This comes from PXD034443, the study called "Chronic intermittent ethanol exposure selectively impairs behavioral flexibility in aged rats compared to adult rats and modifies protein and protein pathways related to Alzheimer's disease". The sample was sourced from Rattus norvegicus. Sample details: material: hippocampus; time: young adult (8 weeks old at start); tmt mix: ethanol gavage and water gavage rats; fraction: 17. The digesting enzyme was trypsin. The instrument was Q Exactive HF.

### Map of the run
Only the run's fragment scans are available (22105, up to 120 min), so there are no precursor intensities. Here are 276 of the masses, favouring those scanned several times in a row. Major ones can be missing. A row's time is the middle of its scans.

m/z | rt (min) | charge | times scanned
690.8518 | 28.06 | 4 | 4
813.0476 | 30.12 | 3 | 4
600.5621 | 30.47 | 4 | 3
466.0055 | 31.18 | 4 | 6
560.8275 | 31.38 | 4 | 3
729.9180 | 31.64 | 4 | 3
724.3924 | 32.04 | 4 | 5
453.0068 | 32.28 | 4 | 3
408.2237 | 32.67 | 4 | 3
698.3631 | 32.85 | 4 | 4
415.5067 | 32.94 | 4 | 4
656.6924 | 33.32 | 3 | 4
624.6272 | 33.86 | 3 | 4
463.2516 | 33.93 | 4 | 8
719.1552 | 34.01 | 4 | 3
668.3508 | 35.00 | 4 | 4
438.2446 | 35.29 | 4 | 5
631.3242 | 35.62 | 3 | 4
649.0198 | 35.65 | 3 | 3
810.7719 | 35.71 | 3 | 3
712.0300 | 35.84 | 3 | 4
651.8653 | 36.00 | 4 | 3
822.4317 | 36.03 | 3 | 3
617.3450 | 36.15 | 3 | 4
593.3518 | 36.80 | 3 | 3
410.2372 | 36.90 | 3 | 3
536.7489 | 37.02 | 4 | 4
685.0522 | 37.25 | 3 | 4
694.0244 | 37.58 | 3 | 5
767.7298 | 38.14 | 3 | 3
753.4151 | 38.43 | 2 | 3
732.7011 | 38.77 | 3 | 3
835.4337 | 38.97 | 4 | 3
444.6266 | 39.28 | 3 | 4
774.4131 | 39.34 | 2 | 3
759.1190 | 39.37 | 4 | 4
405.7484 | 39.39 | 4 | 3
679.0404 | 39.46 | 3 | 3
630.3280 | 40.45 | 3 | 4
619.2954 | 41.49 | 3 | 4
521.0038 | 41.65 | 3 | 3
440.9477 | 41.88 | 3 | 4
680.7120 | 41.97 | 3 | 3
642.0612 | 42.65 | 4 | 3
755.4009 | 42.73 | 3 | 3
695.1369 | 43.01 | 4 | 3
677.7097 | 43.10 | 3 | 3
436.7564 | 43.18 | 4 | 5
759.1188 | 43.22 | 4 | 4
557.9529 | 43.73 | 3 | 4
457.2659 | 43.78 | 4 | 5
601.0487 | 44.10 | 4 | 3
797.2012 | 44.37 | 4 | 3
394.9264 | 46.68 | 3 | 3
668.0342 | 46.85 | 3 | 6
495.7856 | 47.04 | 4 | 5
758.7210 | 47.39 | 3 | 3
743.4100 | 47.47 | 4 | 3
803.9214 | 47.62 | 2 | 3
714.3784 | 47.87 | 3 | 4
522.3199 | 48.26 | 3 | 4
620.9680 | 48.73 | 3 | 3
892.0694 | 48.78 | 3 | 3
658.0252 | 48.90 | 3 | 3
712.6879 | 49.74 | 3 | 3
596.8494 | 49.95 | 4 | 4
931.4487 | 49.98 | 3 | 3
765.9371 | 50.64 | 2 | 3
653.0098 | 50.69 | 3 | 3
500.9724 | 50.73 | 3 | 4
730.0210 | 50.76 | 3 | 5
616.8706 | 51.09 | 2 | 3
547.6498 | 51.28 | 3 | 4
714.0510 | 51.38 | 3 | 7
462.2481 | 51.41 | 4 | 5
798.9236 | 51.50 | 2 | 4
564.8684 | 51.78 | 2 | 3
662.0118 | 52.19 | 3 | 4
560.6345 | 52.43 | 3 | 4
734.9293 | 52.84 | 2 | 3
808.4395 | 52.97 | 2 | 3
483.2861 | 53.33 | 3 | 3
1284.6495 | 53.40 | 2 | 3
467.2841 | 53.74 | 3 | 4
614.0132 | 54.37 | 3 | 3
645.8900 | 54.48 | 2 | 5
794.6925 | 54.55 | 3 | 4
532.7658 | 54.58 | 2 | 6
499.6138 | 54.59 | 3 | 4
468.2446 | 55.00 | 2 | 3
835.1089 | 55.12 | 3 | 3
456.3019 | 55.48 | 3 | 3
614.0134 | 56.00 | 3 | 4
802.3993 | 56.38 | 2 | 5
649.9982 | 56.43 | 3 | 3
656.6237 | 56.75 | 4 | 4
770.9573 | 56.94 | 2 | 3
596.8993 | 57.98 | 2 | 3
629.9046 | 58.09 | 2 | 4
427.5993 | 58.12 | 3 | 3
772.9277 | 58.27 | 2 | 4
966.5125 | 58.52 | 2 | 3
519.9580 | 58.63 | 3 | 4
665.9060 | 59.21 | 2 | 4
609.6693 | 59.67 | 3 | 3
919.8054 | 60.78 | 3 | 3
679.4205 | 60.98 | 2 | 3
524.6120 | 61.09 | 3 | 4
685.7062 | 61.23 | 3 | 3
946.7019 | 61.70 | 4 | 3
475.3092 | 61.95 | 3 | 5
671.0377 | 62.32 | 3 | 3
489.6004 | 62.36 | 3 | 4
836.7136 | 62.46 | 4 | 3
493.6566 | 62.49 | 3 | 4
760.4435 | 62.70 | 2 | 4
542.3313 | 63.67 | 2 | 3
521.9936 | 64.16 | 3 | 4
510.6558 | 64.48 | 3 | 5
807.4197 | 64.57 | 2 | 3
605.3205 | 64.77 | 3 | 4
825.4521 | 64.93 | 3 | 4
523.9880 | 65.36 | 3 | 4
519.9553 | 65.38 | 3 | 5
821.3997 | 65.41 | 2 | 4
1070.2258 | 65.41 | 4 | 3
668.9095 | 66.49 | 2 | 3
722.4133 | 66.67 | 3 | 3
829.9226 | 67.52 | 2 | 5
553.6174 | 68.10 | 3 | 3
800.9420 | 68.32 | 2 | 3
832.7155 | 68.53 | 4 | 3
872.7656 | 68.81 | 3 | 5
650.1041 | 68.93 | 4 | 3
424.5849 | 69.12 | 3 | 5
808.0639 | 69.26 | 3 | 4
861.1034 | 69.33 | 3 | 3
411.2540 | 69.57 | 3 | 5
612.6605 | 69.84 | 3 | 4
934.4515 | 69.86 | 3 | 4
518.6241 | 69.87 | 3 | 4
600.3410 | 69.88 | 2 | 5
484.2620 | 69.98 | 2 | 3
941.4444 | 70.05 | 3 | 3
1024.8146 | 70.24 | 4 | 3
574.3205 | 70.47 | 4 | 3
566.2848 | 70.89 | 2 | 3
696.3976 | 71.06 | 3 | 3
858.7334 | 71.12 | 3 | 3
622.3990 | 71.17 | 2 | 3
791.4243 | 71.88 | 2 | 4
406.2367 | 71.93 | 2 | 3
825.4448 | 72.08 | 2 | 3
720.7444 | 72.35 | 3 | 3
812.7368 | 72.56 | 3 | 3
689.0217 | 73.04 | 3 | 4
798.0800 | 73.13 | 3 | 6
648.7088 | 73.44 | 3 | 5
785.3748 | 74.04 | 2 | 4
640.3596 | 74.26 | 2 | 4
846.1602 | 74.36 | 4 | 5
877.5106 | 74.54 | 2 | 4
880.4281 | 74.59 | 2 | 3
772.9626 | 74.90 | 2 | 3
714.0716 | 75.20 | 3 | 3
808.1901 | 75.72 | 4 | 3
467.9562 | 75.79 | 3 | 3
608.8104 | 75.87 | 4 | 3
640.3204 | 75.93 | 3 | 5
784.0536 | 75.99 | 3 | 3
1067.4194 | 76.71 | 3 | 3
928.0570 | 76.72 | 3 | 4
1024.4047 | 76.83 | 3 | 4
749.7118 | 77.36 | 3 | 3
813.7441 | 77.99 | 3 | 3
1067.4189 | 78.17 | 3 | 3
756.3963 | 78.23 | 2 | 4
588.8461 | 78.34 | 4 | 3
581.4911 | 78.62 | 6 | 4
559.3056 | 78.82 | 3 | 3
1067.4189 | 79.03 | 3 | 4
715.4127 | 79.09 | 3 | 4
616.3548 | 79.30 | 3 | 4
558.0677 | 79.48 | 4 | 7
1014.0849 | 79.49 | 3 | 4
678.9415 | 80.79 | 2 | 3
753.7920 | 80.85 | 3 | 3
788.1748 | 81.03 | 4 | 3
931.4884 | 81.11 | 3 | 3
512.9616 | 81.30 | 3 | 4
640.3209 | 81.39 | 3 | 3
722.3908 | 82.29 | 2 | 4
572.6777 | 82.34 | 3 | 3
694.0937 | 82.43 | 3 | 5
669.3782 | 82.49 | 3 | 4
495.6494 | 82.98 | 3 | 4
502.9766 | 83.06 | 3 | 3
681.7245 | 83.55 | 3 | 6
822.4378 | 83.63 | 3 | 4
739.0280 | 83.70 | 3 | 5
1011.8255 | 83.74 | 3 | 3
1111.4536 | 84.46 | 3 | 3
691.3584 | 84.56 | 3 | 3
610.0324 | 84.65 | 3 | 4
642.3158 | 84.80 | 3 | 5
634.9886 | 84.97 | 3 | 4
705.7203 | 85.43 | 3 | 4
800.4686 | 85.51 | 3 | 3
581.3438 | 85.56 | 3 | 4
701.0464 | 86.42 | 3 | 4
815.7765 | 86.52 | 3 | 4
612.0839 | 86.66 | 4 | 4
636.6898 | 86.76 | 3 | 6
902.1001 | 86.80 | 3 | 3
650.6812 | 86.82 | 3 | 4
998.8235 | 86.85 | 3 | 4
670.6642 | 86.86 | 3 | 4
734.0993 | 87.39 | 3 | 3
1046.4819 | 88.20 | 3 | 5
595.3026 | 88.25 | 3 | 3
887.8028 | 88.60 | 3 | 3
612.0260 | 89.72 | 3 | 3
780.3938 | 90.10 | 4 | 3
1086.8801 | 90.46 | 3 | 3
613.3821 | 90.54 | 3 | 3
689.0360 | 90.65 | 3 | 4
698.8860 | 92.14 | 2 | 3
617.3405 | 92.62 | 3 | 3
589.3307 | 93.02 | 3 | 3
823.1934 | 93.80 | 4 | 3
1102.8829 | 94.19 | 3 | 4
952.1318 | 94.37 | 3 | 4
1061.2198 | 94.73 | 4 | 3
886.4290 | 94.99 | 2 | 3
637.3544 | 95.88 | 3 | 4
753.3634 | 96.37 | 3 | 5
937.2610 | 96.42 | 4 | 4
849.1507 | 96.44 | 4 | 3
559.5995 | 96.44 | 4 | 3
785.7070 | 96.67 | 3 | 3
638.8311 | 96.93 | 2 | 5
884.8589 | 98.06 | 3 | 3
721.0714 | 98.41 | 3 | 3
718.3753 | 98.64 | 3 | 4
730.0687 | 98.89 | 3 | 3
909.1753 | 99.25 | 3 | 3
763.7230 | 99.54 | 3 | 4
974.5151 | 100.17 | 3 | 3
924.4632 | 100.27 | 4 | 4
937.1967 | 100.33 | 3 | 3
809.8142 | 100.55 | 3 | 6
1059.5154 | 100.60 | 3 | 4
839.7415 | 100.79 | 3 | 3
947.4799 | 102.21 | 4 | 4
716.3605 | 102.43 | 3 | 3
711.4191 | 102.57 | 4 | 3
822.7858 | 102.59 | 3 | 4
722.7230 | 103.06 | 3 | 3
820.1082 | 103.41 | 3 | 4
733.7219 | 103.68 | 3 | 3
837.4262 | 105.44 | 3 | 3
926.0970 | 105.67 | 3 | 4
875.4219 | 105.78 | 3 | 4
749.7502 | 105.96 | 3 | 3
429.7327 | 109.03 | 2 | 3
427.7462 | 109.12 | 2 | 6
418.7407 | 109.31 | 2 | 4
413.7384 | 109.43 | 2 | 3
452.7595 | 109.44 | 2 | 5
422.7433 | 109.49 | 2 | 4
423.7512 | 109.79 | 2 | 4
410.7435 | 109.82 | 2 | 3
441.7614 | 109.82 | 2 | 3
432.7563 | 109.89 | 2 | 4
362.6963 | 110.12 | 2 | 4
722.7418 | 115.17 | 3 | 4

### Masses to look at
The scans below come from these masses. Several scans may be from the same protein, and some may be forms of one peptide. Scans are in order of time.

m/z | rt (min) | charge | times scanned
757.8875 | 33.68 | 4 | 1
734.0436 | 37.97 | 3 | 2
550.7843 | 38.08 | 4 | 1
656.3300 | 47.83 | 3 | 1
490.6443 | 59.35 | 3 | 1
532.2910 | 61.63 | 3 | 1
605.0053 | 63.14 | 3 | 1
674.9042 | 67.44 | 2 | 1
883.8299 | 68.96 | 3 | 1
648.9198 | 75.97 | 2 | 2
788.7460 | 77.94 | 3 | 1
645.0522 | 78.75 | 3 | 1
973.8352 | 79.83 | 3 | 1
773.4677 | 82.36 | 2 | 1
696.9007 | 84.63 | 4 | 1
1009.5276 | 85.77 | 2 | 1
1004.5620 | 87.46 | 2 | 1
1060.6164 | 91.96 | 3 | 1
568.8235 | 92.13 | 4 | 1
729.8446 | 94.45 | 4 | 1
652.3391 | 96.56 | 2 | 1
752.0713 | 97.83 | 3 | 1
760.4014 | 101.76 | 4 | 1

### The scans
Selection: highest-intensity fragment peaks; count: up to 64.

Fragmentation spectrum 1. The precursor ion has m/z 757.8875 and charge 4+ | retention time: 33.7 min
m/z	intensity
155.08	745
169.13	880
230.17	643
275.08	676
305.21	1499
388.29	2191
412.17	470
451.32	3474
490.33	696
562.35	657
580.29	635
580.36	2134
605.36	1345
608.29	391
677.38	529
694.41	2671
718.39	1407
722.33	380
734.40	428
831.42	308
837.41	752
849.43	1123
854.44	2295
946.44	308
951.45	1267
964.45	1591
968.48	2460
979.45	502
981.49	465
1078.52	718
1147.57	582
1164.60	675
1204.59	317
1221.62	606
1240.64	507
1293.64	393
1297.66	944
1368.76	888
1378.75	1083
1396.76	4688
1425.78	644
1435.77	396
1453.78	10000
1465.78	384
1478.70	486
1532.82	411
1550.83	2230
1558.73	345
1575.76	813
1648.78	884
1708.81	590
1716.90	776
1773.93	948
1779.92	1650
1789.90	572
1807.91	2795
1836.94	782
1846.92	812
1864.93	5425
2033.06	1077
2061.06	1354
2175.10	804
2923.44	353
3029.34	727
Best hit: K(tmtpro)GDEDDK(tmtpro)GPPC(cam)GPVNC(cam)NEK(tmtpro)
P(correct): 0.70
Competing matches: (tmtpro)-KGDEDDK(tmtpro)GPPC(cam)GPVNC(cam)NEK(tmtpro) (confidence 0.30)
Fragment matches under the best match: 155.08 = int. GP, 275.08 = int. NC(cam), 305.21 = intact tag, 412.17 = int. GPPC(cam), 451.32 = y1, 490.33 = b2, 562.35 = y2-18, 580.36 = y2, 605.36 = b3, 608.29 = int. PPC(cam)GPV, 677.38 = y3-17, 694.41 = y3, 718.39 = b8-18^2+, 734.40 = b4, 831.42 = b5-18, 837.41 = y4-17, 849.43 = b5, 854.44 = y4, 946.44 = b6-18, 951.45 = y5-17, 964.45 = b6, 968.48 = y5, 1147.57 = y7-17, 1164.60 = y7, 1204.59 = y8-17, 1221.62 = y8, 1368.76 = a7, 1378.75 = b7-18, 1396.76 = b7, 1425.78 = a8, 1435.77 = b8-18, 1453.78 = b8, 1478.70 = y10, 1532.82 = b9-18, 1550.83 = b9, 1558.73 = y11-17, 1575.76 = y11, 1779.92 = a11, 1789.90 = b11-18, 1807.91 = b11, 1836.94 = a12, 1846.92 = b12-18, 1864.93 = b12, 2033.06 = a14, 2061.06 = b14, 2175.10 = b15

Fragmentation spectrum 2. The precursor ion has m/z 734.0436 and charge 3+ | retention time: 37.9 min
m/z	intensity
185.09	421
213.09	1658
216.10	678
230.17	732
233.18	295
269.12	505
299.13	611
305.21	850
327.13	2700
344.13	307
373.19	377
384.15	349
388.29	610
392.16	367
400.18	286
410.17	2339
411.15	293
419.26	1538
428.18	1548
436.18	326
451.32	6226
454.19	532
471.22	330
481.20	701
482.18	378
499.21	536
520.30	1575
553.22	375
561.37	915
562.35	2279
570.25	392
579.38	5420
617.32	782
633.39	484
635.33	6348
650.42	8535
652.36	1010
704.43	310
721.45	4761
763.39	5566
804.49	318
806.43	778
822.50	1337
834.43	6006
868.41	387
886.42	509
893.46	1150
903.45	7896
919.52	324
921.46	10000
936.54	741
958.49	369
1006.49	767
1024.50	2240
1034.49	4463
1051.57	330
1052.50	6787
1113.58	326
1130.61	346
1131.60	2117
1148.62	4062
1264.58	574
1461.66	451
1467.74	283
Best hit: (tmtpro)-NTDQASMPDNTAAQK(tmtpro)
P(correct): 0.99
Competing matches: none
Fragment matches: 185.09 = int. PD-28, 213.09 = int. PD, 216.10 = int. NT, 305.21 = intact tag, 327.13 = int. PDN, 419.26 = b1, 428.18 = int. PDNT, 451.32 = y1, 499.21 = int. PDNTA, 520.30 = b2, 561.37 = y2-18, 562.35 = y2-17, 570.25 = int. PDNTAA, 579.38 = y2, 617.32 = b3-18, 633.39 = y3-17, 635.33 = b3, 650.42 = y3, 704.43 = y4-17, 721.45 = y4, 763.39 = b4, 804.49 = y5-18, 806.43 = a5, 822.50 = y5, 834.43 = b5, 893.46 = a6, 903.45 = b6-18, 919.52 = y6-17, 921.46 = b6, 936.54 = y6, 1024.50 = a7, 1034.49 = b7-18, 1051.57 = y7, 1052.50 = b7, 1130.61 = y8-18, 1131.60 = y8-17, 1148.62 = y8, 1264.58 = b9, 1461.66 = b11-18

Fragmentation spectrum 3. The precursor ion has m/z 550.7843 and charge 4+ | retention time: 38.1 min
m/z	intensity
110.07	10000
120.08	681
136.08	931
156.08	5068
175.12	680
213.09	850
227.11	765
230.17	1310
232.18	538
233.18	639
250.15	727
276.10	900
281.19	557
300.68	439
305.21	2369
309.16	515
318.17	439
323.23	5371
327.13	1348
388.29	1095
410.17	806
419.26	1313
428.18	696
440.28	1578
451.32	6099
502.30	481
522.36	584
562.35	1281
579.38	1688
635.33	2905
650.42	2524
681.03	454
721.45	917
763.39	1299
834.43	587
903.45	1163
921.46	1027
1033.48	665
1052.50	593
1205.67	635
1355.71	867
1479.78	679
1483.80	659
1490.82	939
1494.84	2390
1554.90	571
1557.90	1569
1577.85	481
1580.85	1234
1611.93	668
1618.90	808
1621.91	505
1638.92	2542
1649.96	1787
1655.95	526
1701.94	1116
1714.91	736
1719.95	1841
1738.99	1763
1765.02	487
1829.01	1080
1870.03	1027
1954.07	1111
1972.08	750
Same neutral mass as scan 2, at another charge and at about the same time. Shared peaks include scan 2's b4, b5, b6, b7, y1, y2, y3 and y4.
Best hit: (tmtpro)-NTDQASMPDNTAAQK(tmtpro)
P(correct): 0.99
Competing matches: none
Fragment matches: 305.21 = intact tag, 327.13 = int. PDN, 419.26 = b1, 428.18 = int. PDNT, 451.32 = y1, 502.30 = b2-18, 562.35 = y2-17, 579.38 = y2, 635.33 = b3, 650.42 = y3, 721.45 = y4, 763.39 = b4, 834.43 = b5, 903.45 = b6-18, 921.46 = b6, 1052.50 = b7

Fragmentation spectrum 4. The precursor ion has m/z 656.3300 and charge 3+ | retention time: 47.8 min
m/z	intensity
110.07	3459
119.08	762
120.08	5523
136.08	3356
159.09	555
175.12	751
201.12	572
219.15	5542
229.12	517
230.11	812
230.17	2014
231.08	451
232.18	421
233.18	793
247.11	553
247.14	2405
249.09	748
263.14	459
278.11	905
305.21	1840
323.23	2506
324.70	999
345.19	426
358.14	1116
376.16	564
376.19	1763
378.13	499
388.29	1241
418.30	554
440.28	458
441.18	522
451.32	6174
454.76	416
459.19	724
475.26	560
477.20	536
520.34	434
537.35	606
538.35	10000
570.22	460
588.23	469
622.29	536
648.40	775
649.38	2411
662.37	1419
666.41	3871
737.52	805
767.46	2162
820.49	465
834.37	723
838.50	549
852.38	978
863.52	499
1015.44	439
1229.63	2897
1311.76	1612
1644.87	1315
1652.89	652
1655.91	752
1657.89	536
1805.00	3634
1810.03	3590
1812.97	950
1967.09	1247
Best hit: FVEVM(ox)TEYNATQSK(tmtpro)
P(correct): 0.99
Competing matches: none
Fragment matches: 120.08 = imm(F), 136.08 = imm(Y), 201.12 = int. VE-28, 219.15 = a2, 229.12 = int. VE, 230.11 = int. TQ, 231.08 = int. M(ox)T-18, 247.11 = int. VM(ox), 247.14 = b2, 249.09 = int. M(ox)T, 278.11 = int. YN, 305.21 = intact tag, 324.70 = y3-18^2+, 358.14 = int. EVM(ox)-18, 376.16 = int. EVM(ox), 376.19 = b3, 378.13 = int. M(ox)TE, 451.32 = y1, 475.26 = b4, 477.20 = int. EVM(ox)T, 520.34 = y2-18, 538.35 = y2, 622.29 = b5, 648.40 = y3-18, 649.38 = y3-17, 666.41 = y3, 767.46 = y4, 820.49 = y5-18, 834.37 = b7-18, 838.50 = y5, 852.38 = b7, 1015.44 = b8

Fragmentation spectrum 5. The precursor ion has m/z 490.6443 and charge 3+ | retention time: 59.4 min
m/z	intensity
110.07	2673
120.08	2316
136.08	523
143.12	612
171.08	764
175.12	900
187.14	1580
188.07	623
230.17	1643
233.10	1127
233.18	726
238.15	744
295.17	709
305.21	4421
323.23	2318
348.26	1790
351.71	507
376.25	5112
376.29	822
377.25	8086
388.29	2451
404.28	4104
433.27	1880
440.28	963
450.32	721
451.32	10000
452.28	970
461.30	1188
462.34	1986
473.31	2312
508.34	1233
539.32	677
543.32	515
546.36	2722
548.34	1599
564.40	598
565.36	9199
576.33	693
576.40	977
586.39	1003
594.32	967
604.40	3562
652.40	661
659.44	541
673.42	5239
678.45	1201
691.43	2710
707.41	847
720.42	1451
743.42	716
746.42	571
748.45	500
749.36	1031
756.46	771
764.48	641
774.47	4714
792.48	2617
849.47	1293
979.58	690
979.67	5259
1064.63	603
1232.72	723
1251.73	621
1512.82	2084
Best hit: (tmtpro)-VSISTLNK(tmtpro)
P(correct): 0.99
Competing matches: none
Fragment matches: 305.21 = intact tag, 376.29 = a1, 404.28 = b1, 451.32 = y1, 473.31 = b2-18, 548.34 = y2-17, 565.36 = y2, 576.40 = a3, 586.39 = b3-18, 604.40 = b3, 673.42 = b4-18, 678.45 = y3, 691.43 = b4, 764.48 = a5, 774.47 = b5-18, 792.48 = b5

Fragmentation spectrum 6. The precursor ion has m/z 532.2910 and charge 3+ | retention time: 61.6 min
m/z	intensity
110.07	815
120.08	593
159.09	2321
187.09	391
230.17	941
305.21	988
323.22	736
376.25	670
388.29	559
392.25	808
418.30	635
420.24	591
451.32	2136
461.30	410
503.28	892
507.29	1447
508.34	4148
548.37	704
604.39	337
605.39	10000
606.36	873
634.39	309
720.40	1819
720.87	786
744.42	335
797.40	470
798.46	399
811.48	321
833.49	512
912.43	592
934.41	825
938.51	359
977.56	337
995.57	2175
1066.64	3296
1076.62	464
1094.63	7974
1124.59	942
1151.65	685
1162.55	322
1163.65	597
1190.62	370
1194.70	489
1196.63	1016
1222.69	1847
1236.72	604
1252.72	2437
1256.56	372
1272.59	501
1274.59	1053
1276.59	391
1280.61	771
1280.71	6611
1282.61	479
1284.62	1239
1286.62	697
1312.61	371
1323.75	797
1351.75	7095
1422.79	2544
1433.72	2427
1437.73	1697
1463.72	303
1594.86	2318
Best hit: (tmtpro)-ETFDDLPK(tmtpro) + a sodium ion in place of a proton (+21.982 Da) (site open)
P(correct): 0.40
Competing matches: none
Fragment matches: 120.08 = imm(F), 305.21 = intact tag, 451.32 = y1, 548.37 = y2, 797.40 = b4, 798.46 = y4, 934.41 = b5, 1594.86 = precursor

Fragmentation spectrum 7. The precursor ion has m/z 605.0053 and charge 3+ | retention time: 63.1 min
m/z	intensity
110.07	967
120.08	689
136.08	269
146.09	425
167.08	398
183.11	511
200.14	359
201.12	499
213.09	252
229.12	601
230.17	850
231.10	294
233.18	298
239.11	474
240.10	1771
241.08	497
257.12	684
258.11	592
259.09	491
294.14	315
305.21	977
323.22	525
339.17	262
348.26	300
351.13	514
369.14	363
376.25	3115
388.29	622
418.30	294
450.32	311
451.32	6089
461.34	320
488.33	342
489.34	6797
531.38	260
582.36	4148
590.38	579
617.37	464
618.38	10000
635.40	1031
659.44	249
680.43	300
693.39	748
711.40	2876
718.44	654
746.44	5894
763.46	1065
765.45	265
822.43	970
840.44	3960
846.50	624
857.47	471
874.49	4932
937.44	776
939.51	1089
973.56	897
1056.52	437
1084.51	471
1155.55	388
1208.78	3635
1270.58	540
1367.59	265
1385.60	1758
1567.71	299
Best hit: (tmtpro)-ALEQQVEEMK(tmtpro)
P(correct): 0.99
Competing matches: none
Fragment matches: 201.12 = int. VE-28, 229.12 = int. VE, 231.10 = int. EE-28, 240.10 = int. EQ-18, 241.08 = int. EE-18, 257.12 = int. QQ, 258.11 = int. EQ, 259.09 = int. EE, 305.21 = intact tag, 348.26 = a1, 376.25 = b1, 451.32 = y1, 461.34 = a2, 489.34 = b2, 582.36 = y2, 590.38 = a3, 618.38 = b3, 693.39 = y3-18, 711.40 = y3, 718.44 = a4, 746.44 = b4, 822.43 = y4-18, 840.44 = y4, 846.50 = a5, 857.47 = b5-17, 874.49 = b5, 939.51 = y5, 973.56 = b6

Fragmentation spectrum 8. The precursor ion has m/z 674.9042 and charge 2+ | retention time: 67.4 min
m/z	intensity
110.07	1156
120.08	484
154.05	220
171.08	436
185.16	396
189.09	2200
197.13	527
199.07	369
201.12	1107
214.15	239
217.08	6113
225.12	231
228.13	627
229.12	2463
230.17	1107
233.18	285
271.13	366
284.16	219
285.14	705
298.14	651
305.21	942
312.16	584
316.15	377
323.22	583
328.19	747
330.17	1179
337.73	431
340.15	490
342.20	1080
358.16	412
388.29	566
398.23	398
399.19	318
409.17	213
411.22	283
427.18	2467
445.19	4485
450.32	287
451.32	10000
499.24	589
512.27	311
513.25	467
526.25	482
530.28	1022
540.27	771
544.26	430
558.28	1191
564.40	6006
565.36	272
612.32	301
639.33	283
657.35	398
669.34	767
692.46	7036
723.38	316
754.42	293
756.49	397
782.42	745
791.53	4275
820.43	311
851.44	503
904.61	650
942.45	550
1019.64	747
Best hit: SEIDLVQIK(tmtpro)
P(correct): 0.99
Competing matches: none
Fragment matches: 189.09 = a2, 199.07 = b2-18, 201.12 = int. ID-28, 217.08 = b2, 228.13 = int. VQ, 229.12 = int. ID, 305.21 = intact tag, 312.16 = b3-18, 328.19 = int. DLV, 330.17 = b3, 340.15 = int. EID-18, 342.20 = int. IDL, 358.16 = int. EID, 427.18 = b4-18, 445.19 = b4, 451.32 = y1, 530.28 = a5, 540.27 = b5-18, 558.28 = b5, 564.40 = y2, 639.33 = b6-18, 657.35 = b6, 692.46 = y3, 791.53 = y4, 904.61 = y5, 1019.64 = y6

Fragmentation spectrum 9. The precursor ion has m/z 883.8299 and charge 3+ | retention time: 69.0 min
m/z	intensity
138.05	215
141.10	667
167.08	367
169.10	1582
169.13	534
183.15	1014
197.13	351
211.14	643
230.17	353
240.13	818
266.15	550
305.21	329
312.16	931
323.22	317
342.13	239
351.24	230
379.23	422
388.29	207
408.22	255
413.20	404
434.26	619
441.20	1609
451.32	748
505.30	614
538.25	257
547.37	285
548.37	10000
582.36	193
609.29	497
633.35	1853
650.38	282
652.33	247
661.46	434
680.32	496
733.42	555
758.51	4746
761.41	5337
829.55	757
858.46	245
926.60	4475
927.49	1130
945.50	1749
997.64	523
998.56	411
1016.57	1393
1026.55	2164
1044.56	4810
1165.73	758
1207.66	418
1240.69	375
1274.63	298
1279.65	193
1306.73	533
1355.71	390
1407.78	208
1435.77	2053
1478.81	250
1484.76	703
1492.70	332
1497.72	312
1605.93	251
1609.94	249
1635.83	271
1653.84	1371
Best hit: (tmtpro)-EAQQPSVPVDEPAAPAPLPK(tmtpro)
P(correct): 0.99
Competing matches: none
Fragment matches: 141.10 = int. PA-28, 169.10 = int. PA, 169.13 = int. VP-28, 183.15 = int. PL-28, 197.13 = int. VP, 211.14 = int. PL, 240.13 = int. PAA, 266.15 = int. PAP, 305.21 = intact tag, 312.16 = int. PVD, 342.13 = int. DEP, 379.23 = int. PAPL, 408.22 = int. PAAPA, 434.26 = b1, 441.20 = int. PVDE, 451.32 = y1, 505.30 = b2, 538.25 = int. PVDEP, 548.37 = y2, 609.29 = int. PVDEPA, 633.35 = b3, 661.46 = y3, 733.42 = a4, 758.51 = y4, 761.41 = b4, 829.55 = y5, 858.46 = b5, 926.60 = y6, 927.49 = b6-18, 945.50 = b6, 997.64 = y7, 1016.57 = a7, 1026.55 = b7-18, 1044.56 = b7, 1165.73 = y9, 1240.69 = b9, 1355.71 = b10, 1484.76 = b11, 1605.93 = y13, 1635.83 = b13-17

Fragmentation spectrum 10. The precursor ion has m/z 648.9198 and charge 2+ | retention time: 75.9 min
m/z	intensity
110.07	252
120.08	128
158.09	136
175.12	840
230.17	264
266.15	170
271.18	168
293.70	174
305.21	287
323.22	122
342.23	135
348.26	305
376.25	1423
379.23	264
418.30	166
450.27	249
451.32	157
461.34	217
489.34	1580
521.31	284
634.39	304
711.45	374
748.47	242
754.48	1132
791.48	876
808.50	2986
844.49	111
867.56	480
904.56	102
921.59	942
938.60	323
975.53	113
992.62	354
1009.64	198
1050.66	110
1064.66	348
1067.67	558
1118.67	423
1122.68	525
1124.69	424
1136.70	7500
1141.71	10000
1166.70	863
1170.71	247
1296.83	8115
Best hit: (tmtpro)-ALPPALAALR
P(correct): 0.99
Competing matches: none
Fragment matches: 158.09 = y1-17, 175.12 = y1, 266.15 = int. PPA, 271.18 = y2-17, 305.21 = intact tag, 348.26 = a1, 376.25 = b1, 379.23 = int. LPPA, 450.27 = int. PPALA, 461.34 = a2, 489.34 = b2, 521.31 = int. PPALAA, 711.45 = y7, 754.48 = b5, 791.48 = y8-17, 808.50 = y8, 867.56 = b6, 904.56 = y9-17, 921.59 = y9, 938.60 = b7, 1009.64 = b8, 1296.83 = precursor

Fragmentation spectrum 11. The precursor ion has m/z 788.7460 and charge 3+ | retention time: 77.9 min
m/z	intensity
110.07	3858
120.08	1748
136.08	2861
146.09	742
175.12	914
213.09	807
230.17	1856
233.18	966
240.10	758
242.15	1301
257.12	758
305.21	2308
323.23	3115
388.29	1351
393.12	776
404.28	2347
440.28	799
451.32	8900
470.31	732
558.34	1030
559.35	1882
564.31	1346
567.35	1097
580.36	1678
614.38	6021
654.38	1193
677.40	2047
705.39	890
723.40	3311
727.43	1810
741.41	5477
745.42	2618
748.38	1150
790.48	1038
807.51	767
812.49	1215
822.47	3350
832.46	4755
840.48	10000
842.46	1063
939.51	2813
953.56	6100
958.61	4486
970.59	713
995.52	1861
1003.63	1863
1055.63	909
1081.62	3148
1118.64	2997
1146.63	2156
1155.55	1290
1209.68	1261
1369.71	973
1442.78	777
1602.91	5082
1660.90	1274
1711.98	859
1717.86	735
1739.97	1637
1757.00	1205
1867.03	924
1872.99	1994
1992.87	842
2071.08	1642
Best hit: (tmtpro)-VYSSVLQQC(cam)YSMYK(tmtpro)
P(correct): 0.99
Competing matches: none
Fragment matches: 136.08 = imm(Y), 242.15 = int. LQ, 257.12 = int. QQ, 305.21 = intact tag, 404.28 = b1, 451.32 = y1, 567.35 = b2, 614.38 = y2, 654.38 = b3, 723.40 = b4-18, 741.41 = b4, 745.42 = y3, 812.49 = a5, 822.47 = b5-18, 832.46 = y4, 840.48 = b5, 953.56 = b6, 995.52 = y5, 1081.62 = b7, 1155.55 = y6, 1209.68 = b8, 1369.71 = b9

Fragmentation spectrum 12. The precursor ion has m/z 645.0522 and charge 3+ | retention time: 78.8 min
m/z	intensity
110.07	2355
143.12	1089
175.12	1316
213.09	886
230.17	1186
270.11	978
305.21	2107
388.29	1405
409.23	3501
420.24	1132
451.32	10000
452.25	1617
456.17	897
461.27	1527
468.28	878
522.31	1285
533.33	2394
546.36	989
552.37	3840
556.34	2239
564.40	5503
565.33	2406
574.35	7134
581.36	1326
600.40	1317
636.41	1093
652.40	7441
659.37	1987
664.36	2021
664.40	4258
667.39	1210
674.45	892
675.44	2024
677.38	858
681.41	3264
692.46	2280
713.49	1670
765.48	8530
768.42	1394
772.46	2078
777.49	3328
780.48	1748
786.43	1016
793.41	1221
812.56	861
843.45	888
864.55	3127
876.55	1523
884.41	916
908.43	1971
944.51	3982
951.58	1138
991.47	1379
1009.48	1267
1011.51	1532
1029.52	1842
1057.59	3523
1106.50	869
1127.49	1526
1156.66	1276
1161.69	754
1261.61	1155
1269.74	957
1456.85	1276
Best hit: (tmtpro)-M(ox)LVLVLGDLHIPHR
P(correct): 0.99
Competing matches: none
Fragment matches: 110.07 = imm(H), 175.12 = y1, 305.21 = intact tag, 409.23 = y3, 452.25 = b1, 522.31 = y4, 565.33 = b2, 600.40 = b3-64, 636.41 = a3, 659.37 = y5, 664.40 = b3, 713.49 = b4-64, 772.46 = y6, 777.49 = b4, 812.56 = b5-64, 876.55 = b5, 944.51 = y8, 1057.59 = y9, 1156.66 = y10, 1161.69 = b8, 1269.74 = y11

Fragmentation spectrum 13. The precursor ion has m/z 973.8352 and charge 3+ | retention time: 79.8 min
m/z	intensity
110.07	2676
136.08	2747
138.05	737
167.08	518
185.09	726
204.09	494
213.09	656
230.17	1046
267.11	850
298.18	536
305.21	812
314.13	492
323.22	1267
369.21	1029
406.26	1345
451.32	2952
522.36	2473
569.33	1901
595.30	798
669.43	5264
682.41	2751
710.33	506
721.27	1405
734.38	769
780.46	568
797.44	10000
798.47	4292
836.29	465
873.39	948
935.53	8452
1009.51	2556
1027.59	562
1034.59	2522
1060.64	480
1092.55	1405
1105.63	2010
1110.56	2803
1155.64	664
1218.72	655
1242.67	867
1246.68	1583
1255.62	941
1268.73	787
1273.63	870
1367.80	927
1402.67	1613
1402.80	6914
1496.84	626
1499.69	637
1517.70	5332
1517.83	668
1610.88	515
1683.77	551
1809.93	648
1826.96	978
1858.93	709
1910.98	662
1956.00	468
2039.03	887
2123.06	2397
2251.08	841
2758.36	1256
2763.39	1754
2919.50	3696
Best hit: (tmtpro)-TYIDPDTYEDPSLAVHEFAK(tmtpro)
P(correct): 0.99
Competing matches: none
Fragment matches: 110.07 = imm(H), 136.08 = imm(Y), 167.08 = int. PS-18, 185.09 = int. PS, 213.09 = int. DP, 267.11 = int. HE, 298.18 = int. PSL, 305.21 = intact tag, 314.13 = int. PDT, 369.21 = int. PSLA, 406.26 = b1, 451.32 = y1, 522.36 = y2, 569.33 = b2, 669.43 = y3, 682.41 = b3, 721.27 = int. PDTYED, 780.46 = y4-18, 797.44 = b4, 798.47 = y4, 935.53 = y5, 1009.51 = b6, 1034.59 = y6, 1092.55 = b7-18, 1105.63 = y7, 1110.56 = b7, 1218.72 = y8, 1255.62 = b8-18, 1273.63 = b8, 1402.67 = b9, 1402.80 = y10, 1499.69 = b10-18, 1517.70 = b10, 1517.83 = y11, 1683.77 = b12-18, 1809.93 = y13, 1910.98 = y14, 2123.06 = y16, 2251.08 = b17, 2919.50 = precursor

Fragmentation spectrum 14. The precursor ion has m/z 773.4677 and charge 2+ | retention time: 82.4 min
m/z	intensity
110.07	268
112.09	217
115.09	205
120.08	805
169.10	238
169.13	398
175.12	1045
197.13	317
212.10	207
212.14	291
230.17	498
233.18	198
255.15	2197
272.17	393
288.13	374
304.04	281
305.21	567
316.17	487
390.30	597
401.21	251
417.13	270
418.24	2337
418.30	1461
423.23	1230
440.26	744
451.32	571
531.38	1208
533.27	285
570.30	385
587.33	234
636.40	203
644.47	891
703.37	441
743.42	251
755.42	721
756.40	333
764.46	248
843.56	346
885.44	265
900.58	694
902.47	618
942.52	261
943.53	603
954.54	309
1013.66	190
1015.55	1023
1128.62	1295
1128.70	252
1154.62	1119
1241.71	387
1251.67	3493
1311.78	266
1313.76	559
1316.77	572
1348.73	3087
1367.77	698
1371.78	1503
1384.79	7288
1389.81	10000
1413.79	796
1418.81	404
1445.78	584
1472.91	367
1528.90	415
Best hit: (tmtpro)-LLLSQNVEGIR
P(correct): 0.50
Competing matches: (tmtpro)-LILQYC(cam)K(tmtpro) (confidence 0.10)
Fragment matches under the best match: 112.09 = imm(R-17), 175.12 = y1, 305.21 = intact tag, 390.30 = a1, 418.30 = b1, 531.38 = b2, 644.47 = b3, 764.46 = precursor-18^2+, 885.44 = y8-17, 902.47 = y8, 1015.55 = y9, 1241.71 = b9-17

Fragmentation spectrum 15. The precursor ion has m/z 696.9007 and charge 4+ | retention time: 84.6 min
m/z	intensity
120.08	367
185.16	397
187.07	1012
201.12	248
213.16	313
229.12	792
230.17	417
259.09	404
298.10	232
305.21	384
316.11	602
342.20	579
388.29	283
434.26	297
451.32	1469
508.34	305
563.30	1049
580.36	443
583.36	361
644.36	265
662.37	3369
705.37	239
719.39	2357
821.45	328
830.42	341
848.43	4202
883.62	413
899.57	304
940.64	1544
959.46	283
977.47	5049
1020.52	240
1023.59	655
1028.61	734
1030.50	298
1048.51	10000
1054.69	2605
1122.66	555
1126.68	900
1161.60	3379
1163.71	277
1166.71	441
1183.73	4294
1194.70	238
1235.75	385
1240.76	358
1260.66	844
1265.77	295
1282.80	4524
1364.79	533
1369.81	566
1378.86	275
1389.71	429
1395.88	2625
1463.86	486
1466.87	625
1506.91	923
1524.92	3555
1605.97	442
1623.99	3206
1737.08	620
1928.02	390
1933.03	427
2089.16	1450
Best hit: (tmtpro)-EEVGEEAIVELVENGK(tmtpro)K(tmtpro)
P(correct): 0.99
Competing matches: none
Fragment matches: 185.16 = int. IV-28, 187.07 = int. GE, 201.12 = int. EV-28, 213.16 = int. IV, 229.12 = int. EV, 259.09 = int. EE, 298.10 = int. GEE-18, 305.21 = intact tag, 316.11 = int. GEE, 342.20 = int. IVE, 434.26 = b1, 451.32 = y1, 563.30 = b2, 583.36 = y5-18^2+, 644.36 = b3-18, 662.37 = b3, 719.39 = b4, 830.42 = b5-18, 848.43 = b5, 883.62 = y2, 940.64 = y3, 959.46 = b6-18, 977.47 = b6, 1020.52 = a7, 1030.50 = b7-18, 1048.51 = b7, 1054.69 = y4, 1161.60 = b8, 1166.71 = y5-17, 1183.73 = y5, 1260.66 = b9, 1265.77 = y6-17, 1282.80 = y6, 1378.86 = y7-17, 1389.71 = b10, 1395.88 = y7, 1506.91 = y8-18, 1524.92 = y8, 1605.97 = y9-18, 1623.99 = y9, 1737.08 = y10

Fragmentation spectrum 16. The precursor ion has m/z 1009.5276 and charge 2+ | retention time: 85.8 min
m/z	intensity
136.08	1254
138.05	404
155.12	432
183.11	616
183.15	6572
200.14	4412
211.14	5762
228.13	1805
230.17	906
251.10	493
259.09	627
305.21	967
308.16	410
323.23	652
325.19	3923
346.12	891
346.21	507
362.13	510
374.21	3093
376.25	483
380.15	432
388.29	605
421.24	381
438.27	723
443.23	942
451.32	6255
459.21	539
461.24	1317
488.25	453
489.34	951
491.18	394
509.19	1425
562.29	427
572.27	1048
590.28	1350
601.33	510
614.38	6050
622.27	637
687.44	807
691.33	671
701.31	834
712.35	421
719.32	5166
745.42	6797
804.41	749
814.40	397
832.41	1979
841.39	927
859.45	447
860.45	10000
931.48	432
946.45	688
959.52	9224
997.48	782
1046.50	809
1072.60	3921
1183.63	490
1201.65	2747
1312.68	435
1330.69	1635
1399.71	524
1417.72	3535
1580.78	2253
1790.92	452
Best hit: NLPIYSEEIVDMYK(tmtpro)
P(correct): 0.99
Competing matches: none
Fragment matches: 136.08 = imm(Y), 183.15 = int. LP-28, 200.14 = a2, 211.14 = int. LP, 228.13 = b2, 251.10 = int. YS, 259.09 = int. EE, 305.21 = intact tag, 308.16 = b3-17, 325.19 = b3, 346.12 = int. SEE, 362.13 = int. YSE-18, 374.21 = int. PIY, 380.15 = int. YSE, 421.24 = b4-17, 438.27 = b4, 451.32 = y1, 459.21 = int. SEEI, 461.24 = int. PIYS, 509.19 = int. YSEE, 590.28 = int. PIYSE, 601.33 = b5, 614.38 = y2, 719.32 = int. PIYSEE, 745.42 = y3, 860.45 = y4, 946.45 = b8, 959.52 = y5, 1072.60 = y6, 1183.63 = y7-18, 1201.65 = y7, 1312.68 = y8-18, 1330.69 = y8, 1399.71 = y9-18, 1417.72 = y9, 1580.78 = y10, 1790.92 = y12

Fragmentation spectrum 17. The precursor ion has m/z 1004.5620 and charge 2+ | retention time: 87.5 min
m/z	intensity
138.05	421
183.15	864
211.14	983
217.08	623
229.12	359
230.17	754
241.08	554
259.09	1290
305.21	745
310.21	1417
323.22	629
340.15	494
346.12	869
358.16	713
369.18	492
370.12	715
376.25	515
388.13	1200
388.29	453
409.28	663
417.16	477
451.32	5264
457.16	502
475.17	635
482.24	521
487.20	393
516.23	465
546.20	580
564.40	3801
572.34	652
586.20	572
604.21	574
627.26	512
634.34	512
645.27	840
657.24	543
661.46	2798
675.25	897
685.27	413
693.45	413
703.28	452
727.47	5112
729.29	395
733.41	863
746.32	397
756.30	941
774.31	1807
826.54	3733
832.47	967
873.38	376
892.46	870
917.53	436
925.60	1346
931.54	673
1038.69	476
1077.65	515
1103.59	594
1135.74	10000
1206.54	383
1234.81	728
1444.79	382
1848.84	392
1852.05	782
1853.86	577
Best hit: VASEEEEVPLVVYLK(tmtpro)
P(correct): 0.99
Competing matches: none
Fragment matches: 183.15 = int. PL-28, 211.14 = int. PL, 217.08 = int. SE, 229.12 = int. EV, 241.08 = int. EE-18, 259.09 = int. EE, 305.21 = intact tag, 310.21 = int. VPL, 340.15 = int. EEV-18, 346.12 = int. SEE, 358.16 = int. EEV, 369.18 = b4-18, 370.12 = int. EEE-18, 388.13 = int. EEE, 409.28 = int. VPLV, 417.16 = int. ASEE, 451.32 = y1, 475.17 = int. SEEE, 487.20 = int. EEEV, 516.23 = b5, 564.40 = y2, 572.34 = int. PLVVY, 627.26 = b6-18, 645.27 = b6, 727.47 = y3, 746.32 = a7, 756.30 = b7-18, 774.31 = b7, 826.54 = y4, 873.38 = b8, 925.60 = y5, 1038.69 = y6, 1135.74 = y7, 1234.81 = y8

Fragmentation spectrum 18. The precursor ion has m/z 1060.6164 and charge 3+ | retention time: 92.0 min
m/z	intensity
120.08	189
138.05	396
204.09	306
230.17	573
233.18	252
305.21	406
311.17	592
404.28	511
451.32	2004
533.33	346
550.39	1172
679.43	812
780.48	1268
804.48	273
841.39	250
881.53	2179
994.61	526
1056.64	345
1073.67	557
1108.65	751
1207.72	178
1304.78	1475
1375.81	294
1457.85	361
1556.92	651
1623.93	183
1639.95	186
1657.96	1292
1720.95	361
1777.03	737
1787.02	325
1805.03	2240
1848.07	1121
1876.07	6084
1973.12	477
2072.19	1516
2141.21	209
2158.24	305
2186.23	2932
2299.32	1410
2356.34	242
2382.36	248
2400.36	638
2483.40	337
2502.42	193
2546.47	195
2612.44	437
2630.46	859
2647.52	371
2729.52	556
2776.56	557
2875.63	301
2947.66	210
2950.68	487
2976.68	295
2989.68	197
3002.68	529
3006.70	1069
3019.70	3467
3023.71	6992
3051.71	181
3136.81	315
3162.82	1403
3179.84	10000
Best hit: (tmtpro)-VETGILRPGMVVTFAPVNITTEVK(tmtpro)
P(correct): 0.99
Competing matches: none
Fragment matches: 120.08 = imm(F), 305.21 = intact tag, 311.17 = int. PVN, 404.28 = b1, 451.32 = y1, 533.33 = b2, 550.39 = y2, 679.43 = y3, 780.48 = y4, 804.48 = b5, 881.53 = y5, 994.61 = y6, 1056.64 = b7-17, 1073.67 = b7, 1108.65 = y7, 1207.72 = y8, 1304.78 = y9, 1375.81 = y10, 1457.85 = b11, 1556.92 = b12, 1623.93 = y12, 1639.95 = b13-18, 1657.96 = b13, 1777.03 = a14, 1787.02 = b14-18, 1805.03 = b14, 1848.07 = a15, 1876.07 = b15, 1973.12 = b16, 2072.19 = b17, 2158.24 = a18, 2186.23 = b18, 2299.32 = b19, 2382.36 = b20-18, 2400.36 = b20, 2483.40 = b21-18, 2546.47 = y21, 2612.44 = b22-18, 2630.46 = b22, 2647.52 = y22, 2729.52 = b23, 2776.56 = y23, 3179.84 = precursor

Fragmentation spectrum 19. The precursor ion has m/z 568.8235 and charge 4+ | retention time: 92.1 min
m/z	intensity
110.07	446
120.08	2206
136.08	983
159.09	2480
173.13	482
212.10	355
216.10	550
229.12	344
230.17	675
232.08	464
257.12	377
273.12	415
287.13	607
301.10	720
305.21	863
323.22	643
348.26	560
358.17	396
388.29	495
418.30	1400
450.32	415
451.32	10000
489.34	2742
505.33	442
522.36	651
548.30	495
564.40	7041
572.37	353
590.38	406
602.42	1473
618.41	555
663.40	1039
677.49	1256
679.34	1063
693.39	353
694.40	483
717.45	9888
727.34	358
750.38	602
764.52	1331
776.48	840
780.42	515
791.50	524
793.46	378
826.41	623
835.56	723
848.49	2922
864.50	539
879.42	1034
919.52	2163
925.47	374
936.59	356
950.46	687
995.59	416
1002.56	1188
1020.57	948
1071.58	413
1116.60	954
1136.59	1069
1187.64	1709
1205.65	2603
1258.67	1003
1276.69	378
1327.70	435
Best hit: (tmtpro)-LALDMATNAAC(cam)ASLLK(tmtpro) picked at isotope +1
P(correct): 0.99
Competing matches: none
Fragment matches: 216.10 = int. TN, 229.12 = int. LD, 232.08 = int. AC(cam), 257.12 = int. NAA, 287.13 = int. ATN, 305.21 = intact tag, 358.17 = int. ATNA, 418.30 = b1, 451.32 = y1, 489.34 = b2, 564.40 = y2, 602.42 = b3, 677.49 = y3, 717.45 = b4, 764.52 = y4, 835.56 = y5, 848.49 = b5, 919.52 = b6, 995.59 = y6, 1002.56 = b7-18, 1020.57 = b7, 1116.60 = b8-18, 1187.64 = b9-18, 1205.65 = b9, 1258.67 = b10-18, 1276.69 = b10

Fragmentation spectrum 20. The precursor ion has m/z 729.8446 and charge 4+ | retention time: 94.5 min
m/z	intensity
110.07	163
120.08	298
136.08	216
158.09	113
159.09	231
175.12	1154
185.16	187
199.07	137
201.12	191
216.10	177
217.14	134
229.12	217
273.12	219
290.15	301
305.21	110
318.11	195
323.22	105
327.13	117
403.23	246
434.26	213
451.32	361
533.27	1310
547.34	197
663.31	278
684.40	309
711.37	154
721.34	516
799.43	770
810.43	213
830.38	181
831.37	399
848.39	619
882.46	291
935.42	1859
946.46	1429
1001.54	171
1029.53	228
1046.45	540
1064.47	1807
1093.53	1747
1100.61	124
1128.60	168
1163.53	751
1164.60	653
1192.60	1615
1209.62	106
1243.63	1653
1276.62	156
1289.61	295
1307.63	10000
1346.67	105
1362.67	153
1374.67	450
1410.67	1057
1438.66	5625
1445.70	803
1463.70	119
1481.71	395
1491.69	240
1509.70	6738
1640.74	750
Best hit: (tmtpro)-ELHDM(ox)FVDMAMLVESQGEMIDR
P(correct): 0.99
Competing matches: none
Fragment matches: 110.07 = imm(H), 120.08 = imm(F), 158.09 = y1-17, 175.12 = y1, 201.12 = int. VE-28, 216.10 = int. SQ, 229.12 = int. VE, 273.12 = y2-17, 290.15 = y2, 305.21 = intact tag, 318.11 = int. DMA, 403.23 = y3, 434.26 = b1, 547.34 = b2, 663.31 = y5, 684.40 = b3, 799.43 = b4, 830.38 = y7-18, 831.37 = y7-17, 848.39 = y7, 882.46 = b5-64, 935.42 = y8, 946.46 = b5, 1029.53 = b6-64, 1046.45 = y9-18, 1064.47 = y9, 1093.53 = b6, 1128.60 = b7-64, 1163.53 = y10, 1164.60 = a7, 1192.60 = b7, 1243.63 = b8-64, 1276.62 = y11, 1289.61 = b8-18, 1307.63 = b8, 1374.67 = b9-64, 1410.67 = a9, 1438.66 = b9, 1445.70 = b10-64, 1481.71 = a10, 1491.69 = b10-18, 1509.70 = b10, 1640.74 = b11

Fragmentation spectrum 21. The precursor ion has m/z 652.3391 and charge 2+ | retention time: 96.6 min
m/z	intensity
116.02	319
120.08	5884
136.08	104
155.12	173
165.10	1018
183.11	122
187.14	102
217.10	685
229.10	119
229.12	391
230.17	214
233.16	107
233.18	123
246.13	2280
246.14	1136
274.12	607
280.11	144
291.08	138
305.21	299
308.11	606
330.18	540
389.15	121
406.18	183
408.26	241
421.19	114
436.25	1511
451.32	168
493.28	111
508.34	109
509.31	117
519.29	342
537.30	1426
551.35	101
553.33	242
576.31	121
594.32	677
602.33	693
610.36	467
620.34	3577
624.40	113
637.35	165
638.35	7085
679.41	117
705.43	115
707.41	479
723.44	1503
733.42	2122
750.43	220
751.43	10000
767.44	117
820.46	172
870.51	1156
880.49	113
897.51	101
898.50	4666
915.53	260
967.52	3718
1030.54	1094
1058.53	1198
Best hit: (tmtpro)-MTTLFC(cam)IN
P(correct): 0.99
Competing matches: none
Fragment matches: 120.08 = imm(F), 229.12 = y2-17, 246.13 = int. C(cam)I-28, 246.14 = y2, 274.12 = int. C(cam)I, 280.11 = int. FC(cam)-28, 305.21 = intact tag, 308.11 = int. FC(cam), 389.15 = y3-17, 406.18 = y3, 408.26 = a1, 421.19 = int. LFC(cam), 436.25 = b1, 509.31 = a2, 519.29 = b2-18, 537.30 = b2, 610.36 = a3, 620.34 = b3-18, 638.35 = b3, 723.44 = a4, 733.42 = b4-18, 751.43 = b4, 870.51 = a5, 880.49 = b5-18, 898.50 = b5, 1030.54 = a6, 1058.53 = b6

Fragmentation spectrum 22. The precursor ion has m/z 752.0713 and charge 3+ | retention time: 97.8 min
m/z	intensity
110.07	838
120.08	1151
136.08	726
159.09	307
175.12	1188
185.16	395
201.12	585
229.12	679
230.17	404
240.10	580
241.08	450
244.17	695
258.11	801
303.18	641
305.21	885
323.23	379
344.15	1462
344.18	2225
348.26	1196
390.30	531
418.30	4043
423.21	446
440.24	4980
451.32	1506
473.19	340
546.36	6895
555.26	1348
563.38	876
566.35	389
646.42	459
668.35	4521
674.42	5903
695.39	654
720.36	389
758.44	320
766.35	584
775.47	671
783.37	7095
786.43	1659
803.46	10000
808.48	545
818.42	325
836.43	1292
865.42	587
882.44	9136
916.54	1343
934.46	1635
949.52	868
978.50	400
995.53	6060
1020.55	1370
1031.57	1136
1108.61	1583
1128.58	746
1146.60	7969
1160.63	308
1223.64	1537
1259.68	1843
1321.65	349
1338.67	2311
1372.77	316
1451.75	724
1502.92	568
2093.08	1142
Best hit: (tmtpro)-LQQELDDLLVDLDHQR
P(correct): 0.99
Competing matches: none
Fragment matches: 110.07 = imm(H), 175.12 = y1, 201.12 = int. LD-28, 229.12 = int. LD, 240.10 = int. QE-18, 258.11 = int. QE, 303.18 = y2, 305.21 = intact tag, 344.15 = int. LDD, 390.30 = a1, 418.30 = b1, 423.21 = y3-17, 440.24 = y3, 473.19 = int. ELDD, 546.36 = b2, 555.26 = y4, 646.42 = a3, 668.35 = y5, 674.42 = b3, 766.35 = y6-17, 775.47 = a4, 783.37 = y6, 786.43 = b4-17, 803.46 = b4, 865.42 = y7-17, 882.44 = y7, 916.54 = b5, 978.50 = y8-17, 995.53 = y8, 1031.57 = b6, 1108.61 = y9, 1128.58 = b7-18, 1146.60 = b7, 1223.64 = y10, 1259.68 = b8, 1321.65 = y11-17, 1338.67 = y11, 1372.77 = b9, 1451.75 = y12

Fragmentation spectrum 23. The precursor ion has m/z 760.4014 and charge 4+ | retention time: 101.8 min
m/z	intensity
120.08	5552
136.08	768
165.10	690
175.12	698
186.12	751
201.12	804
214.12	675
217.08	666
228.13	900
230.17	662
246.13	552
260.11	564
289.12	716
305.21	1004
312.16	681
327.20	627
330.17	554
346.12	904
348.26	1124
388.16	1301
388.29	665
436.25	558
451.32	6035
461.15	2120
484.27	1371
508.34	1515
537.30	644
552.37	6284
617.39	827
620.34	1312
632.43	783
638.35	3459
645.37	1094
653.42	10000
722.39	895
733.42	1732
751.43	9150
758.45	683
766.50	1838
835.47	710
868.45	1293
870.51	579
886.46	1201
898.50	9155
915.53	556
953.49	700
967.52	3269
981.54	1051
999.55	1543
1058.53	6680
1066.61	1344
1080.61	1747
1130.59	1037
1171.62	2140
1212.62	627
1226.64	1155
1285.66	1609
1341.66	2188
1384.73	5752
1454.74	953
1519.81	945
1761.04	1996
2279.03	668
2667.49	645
Compared with scan 21, the neutral mass is about 1734.91 Da heavier. Shared peaks include that scan's b1, b2, b3, b4, b5 and b6.
Best hit: (tmtpro)-MTTLFC(cam)INVLSEVC(cam)GQDITTK(tmtpro)
P(correct): 0.99
Competing matches: none
Fragment matches: 120.08 = imm(F), 186.12 = int. NV-28, 201.12 = int. LS, 214.12 = int. NV, 217.08 = int. SE, 228.13 = int. IN, 260.11 = int. VC(cam), 305.21 = intact tag, 312.16 = int. LSE-18, 327.20 = int. INV, 330.17 = int. LSE, 346.12 = int. C(cam)GQ, 388.16 = int. C(cam)IN, 436.25 = b1, 451.32 = y1, 461.15 = int. C(cam)GQD, 537.30 = b2, 552.37 = y2, 620.34 = b3-18, 638.35 = b3, 653.42 = y3, 733.42 = b4-18, 751.43 = b4, 766.50 = y4, 870.51 = a5, 898.50 = b5, 1058.53 = b6, 1066.61 = y7, 1171.62 = b7, 1226.64 = y8, 1285.66 = b8, 1384.73 = b9, 1454.74 = y10

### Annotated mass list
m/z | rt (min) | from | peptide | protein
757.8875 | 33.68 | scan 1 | K(tmtpro)GDEDDK(tmtpro)GPPC(cam)GPVNC(cam)NEK(tmtpro) (site uncertain) | Psme1
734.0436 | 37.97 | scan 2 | (tmtpro)-NTDQASMPDNTAAQK(tmtpro) | Myh9 (or a close relative)
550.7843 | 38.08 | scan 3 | (tmtpro)-NTDQASMPDNTAAQK(tmtpro) | Myh9 (or a close relative)
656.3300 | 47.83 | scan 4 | FVEVM(ox)TEYNATQSK(tmtpro) | Stx1b
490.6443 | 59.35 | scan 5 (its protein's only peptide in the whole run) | (tmtpro)-VSISTLNK(tmtpro) | Negr1 (rests on one peptide)
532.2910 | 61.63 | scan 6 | (tmtpro)-ETFDDLPK(tmtpro) plus a sodium ion in place of a proton (+21.982 Da), site not determined (only a guess) | Rab12, if the peptide is right
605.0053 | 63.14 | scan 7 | (tmtpro)-ALEQQVEEMK(tmtpro) | Myh9
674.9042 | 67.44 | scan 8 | SEIDLVQIK(tmtpro) | Anxa7
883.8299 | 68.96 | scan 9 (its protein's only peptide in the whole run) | (tmtpro)-EAQQPSVPVDEPAAPAPLPK(tmtpro) | Hcls1 (rests on one peptide)
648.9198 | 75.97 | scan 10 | (tmtpro)-ALPPALAALR | Rabggta
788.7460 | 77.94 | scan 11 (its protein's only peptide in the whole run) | (tmtpro)-VYSSVLQQC(cam)YSMYK(tmtpro) | Ccz1 (rests on one peptide)
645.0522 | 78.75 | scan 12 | (tmtpro)-M(ox)LVLVLGDLHIPHR | Vps29
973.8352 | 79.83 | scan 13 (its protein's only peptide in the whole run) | (tmtpro)-TYIDPDTYEDPSLAVHEFAK(tmtpro) | receptor protein-tyrosine kinase (A6IQI2) (rests on one peptide)
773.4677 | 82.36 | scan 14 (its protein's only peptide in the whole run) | (tmtpro)-LLLSQNVEGIR (uncertain) | Ndnf, if the peptide is right (rests on one peptide)
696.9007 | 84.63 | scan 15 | (tmtpro)-EEVGEEAIVELVENGK(tmtpro)K(tmtpro) | Myh9
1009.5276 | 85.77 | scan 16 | NLPIYSEEIVDMYK(tmtpro) | Myh9
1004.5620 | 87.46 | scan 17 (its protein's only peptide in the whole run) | VASEEEEVPLVVYLK(tmtpro) | Synpo (rests on one peptide)
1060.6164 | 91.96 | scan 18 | (tmtpro)-VETGILRPGMVVTFAPVNITTEVK(tmtpro) | Eef1a2
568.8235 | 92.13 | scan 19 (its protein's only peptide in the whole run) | (tmtpro)-LALDMATNAAC(cam)ASLLK(tmtpro) picked at isotope +1 | Ostf1 (rests on one peptide)
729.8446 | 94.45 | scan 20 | (tmtpro)-ELHDM(ox)FVDMAMLVESQGEMIDR | Stx1b
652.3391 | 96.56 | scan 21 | (tmtpro)-MTTLFC(cam)IN | Ppp2r1a
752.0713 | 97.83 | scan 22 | (tmtpro)-LQQELDDLLVDLDHQR | Myh9
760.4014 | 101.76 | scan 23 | (tmtpro)-MTTLFC(cam)INVLSEVC(cam)GQDITTK(tmtpro) | Ppp2r1a

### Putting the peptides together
- Scans 2, 3, 7, 15, 16 and 22: 5 peptides of Myosin-9 (Myh9, Q62812). These scans cover residues 48-64, 126-139, 359-373, 1419-1434 and 1530-1539 of its 1961 residues. 1 of the peptides could also come from a close relative.
- Scans 4 and 20: 2 peptides of Syntaxin-1B (Stx1b, P61265). These scans cover residues 126-139 and 210-231 of its 288 residues.
- Scans 21 and 23: 2 peptides of Protein phosphatase 2 scaffold subunit A alpha (Ppp2r1a, A0ABK0M661). These scans cover residues 499-519 of its 593 residues.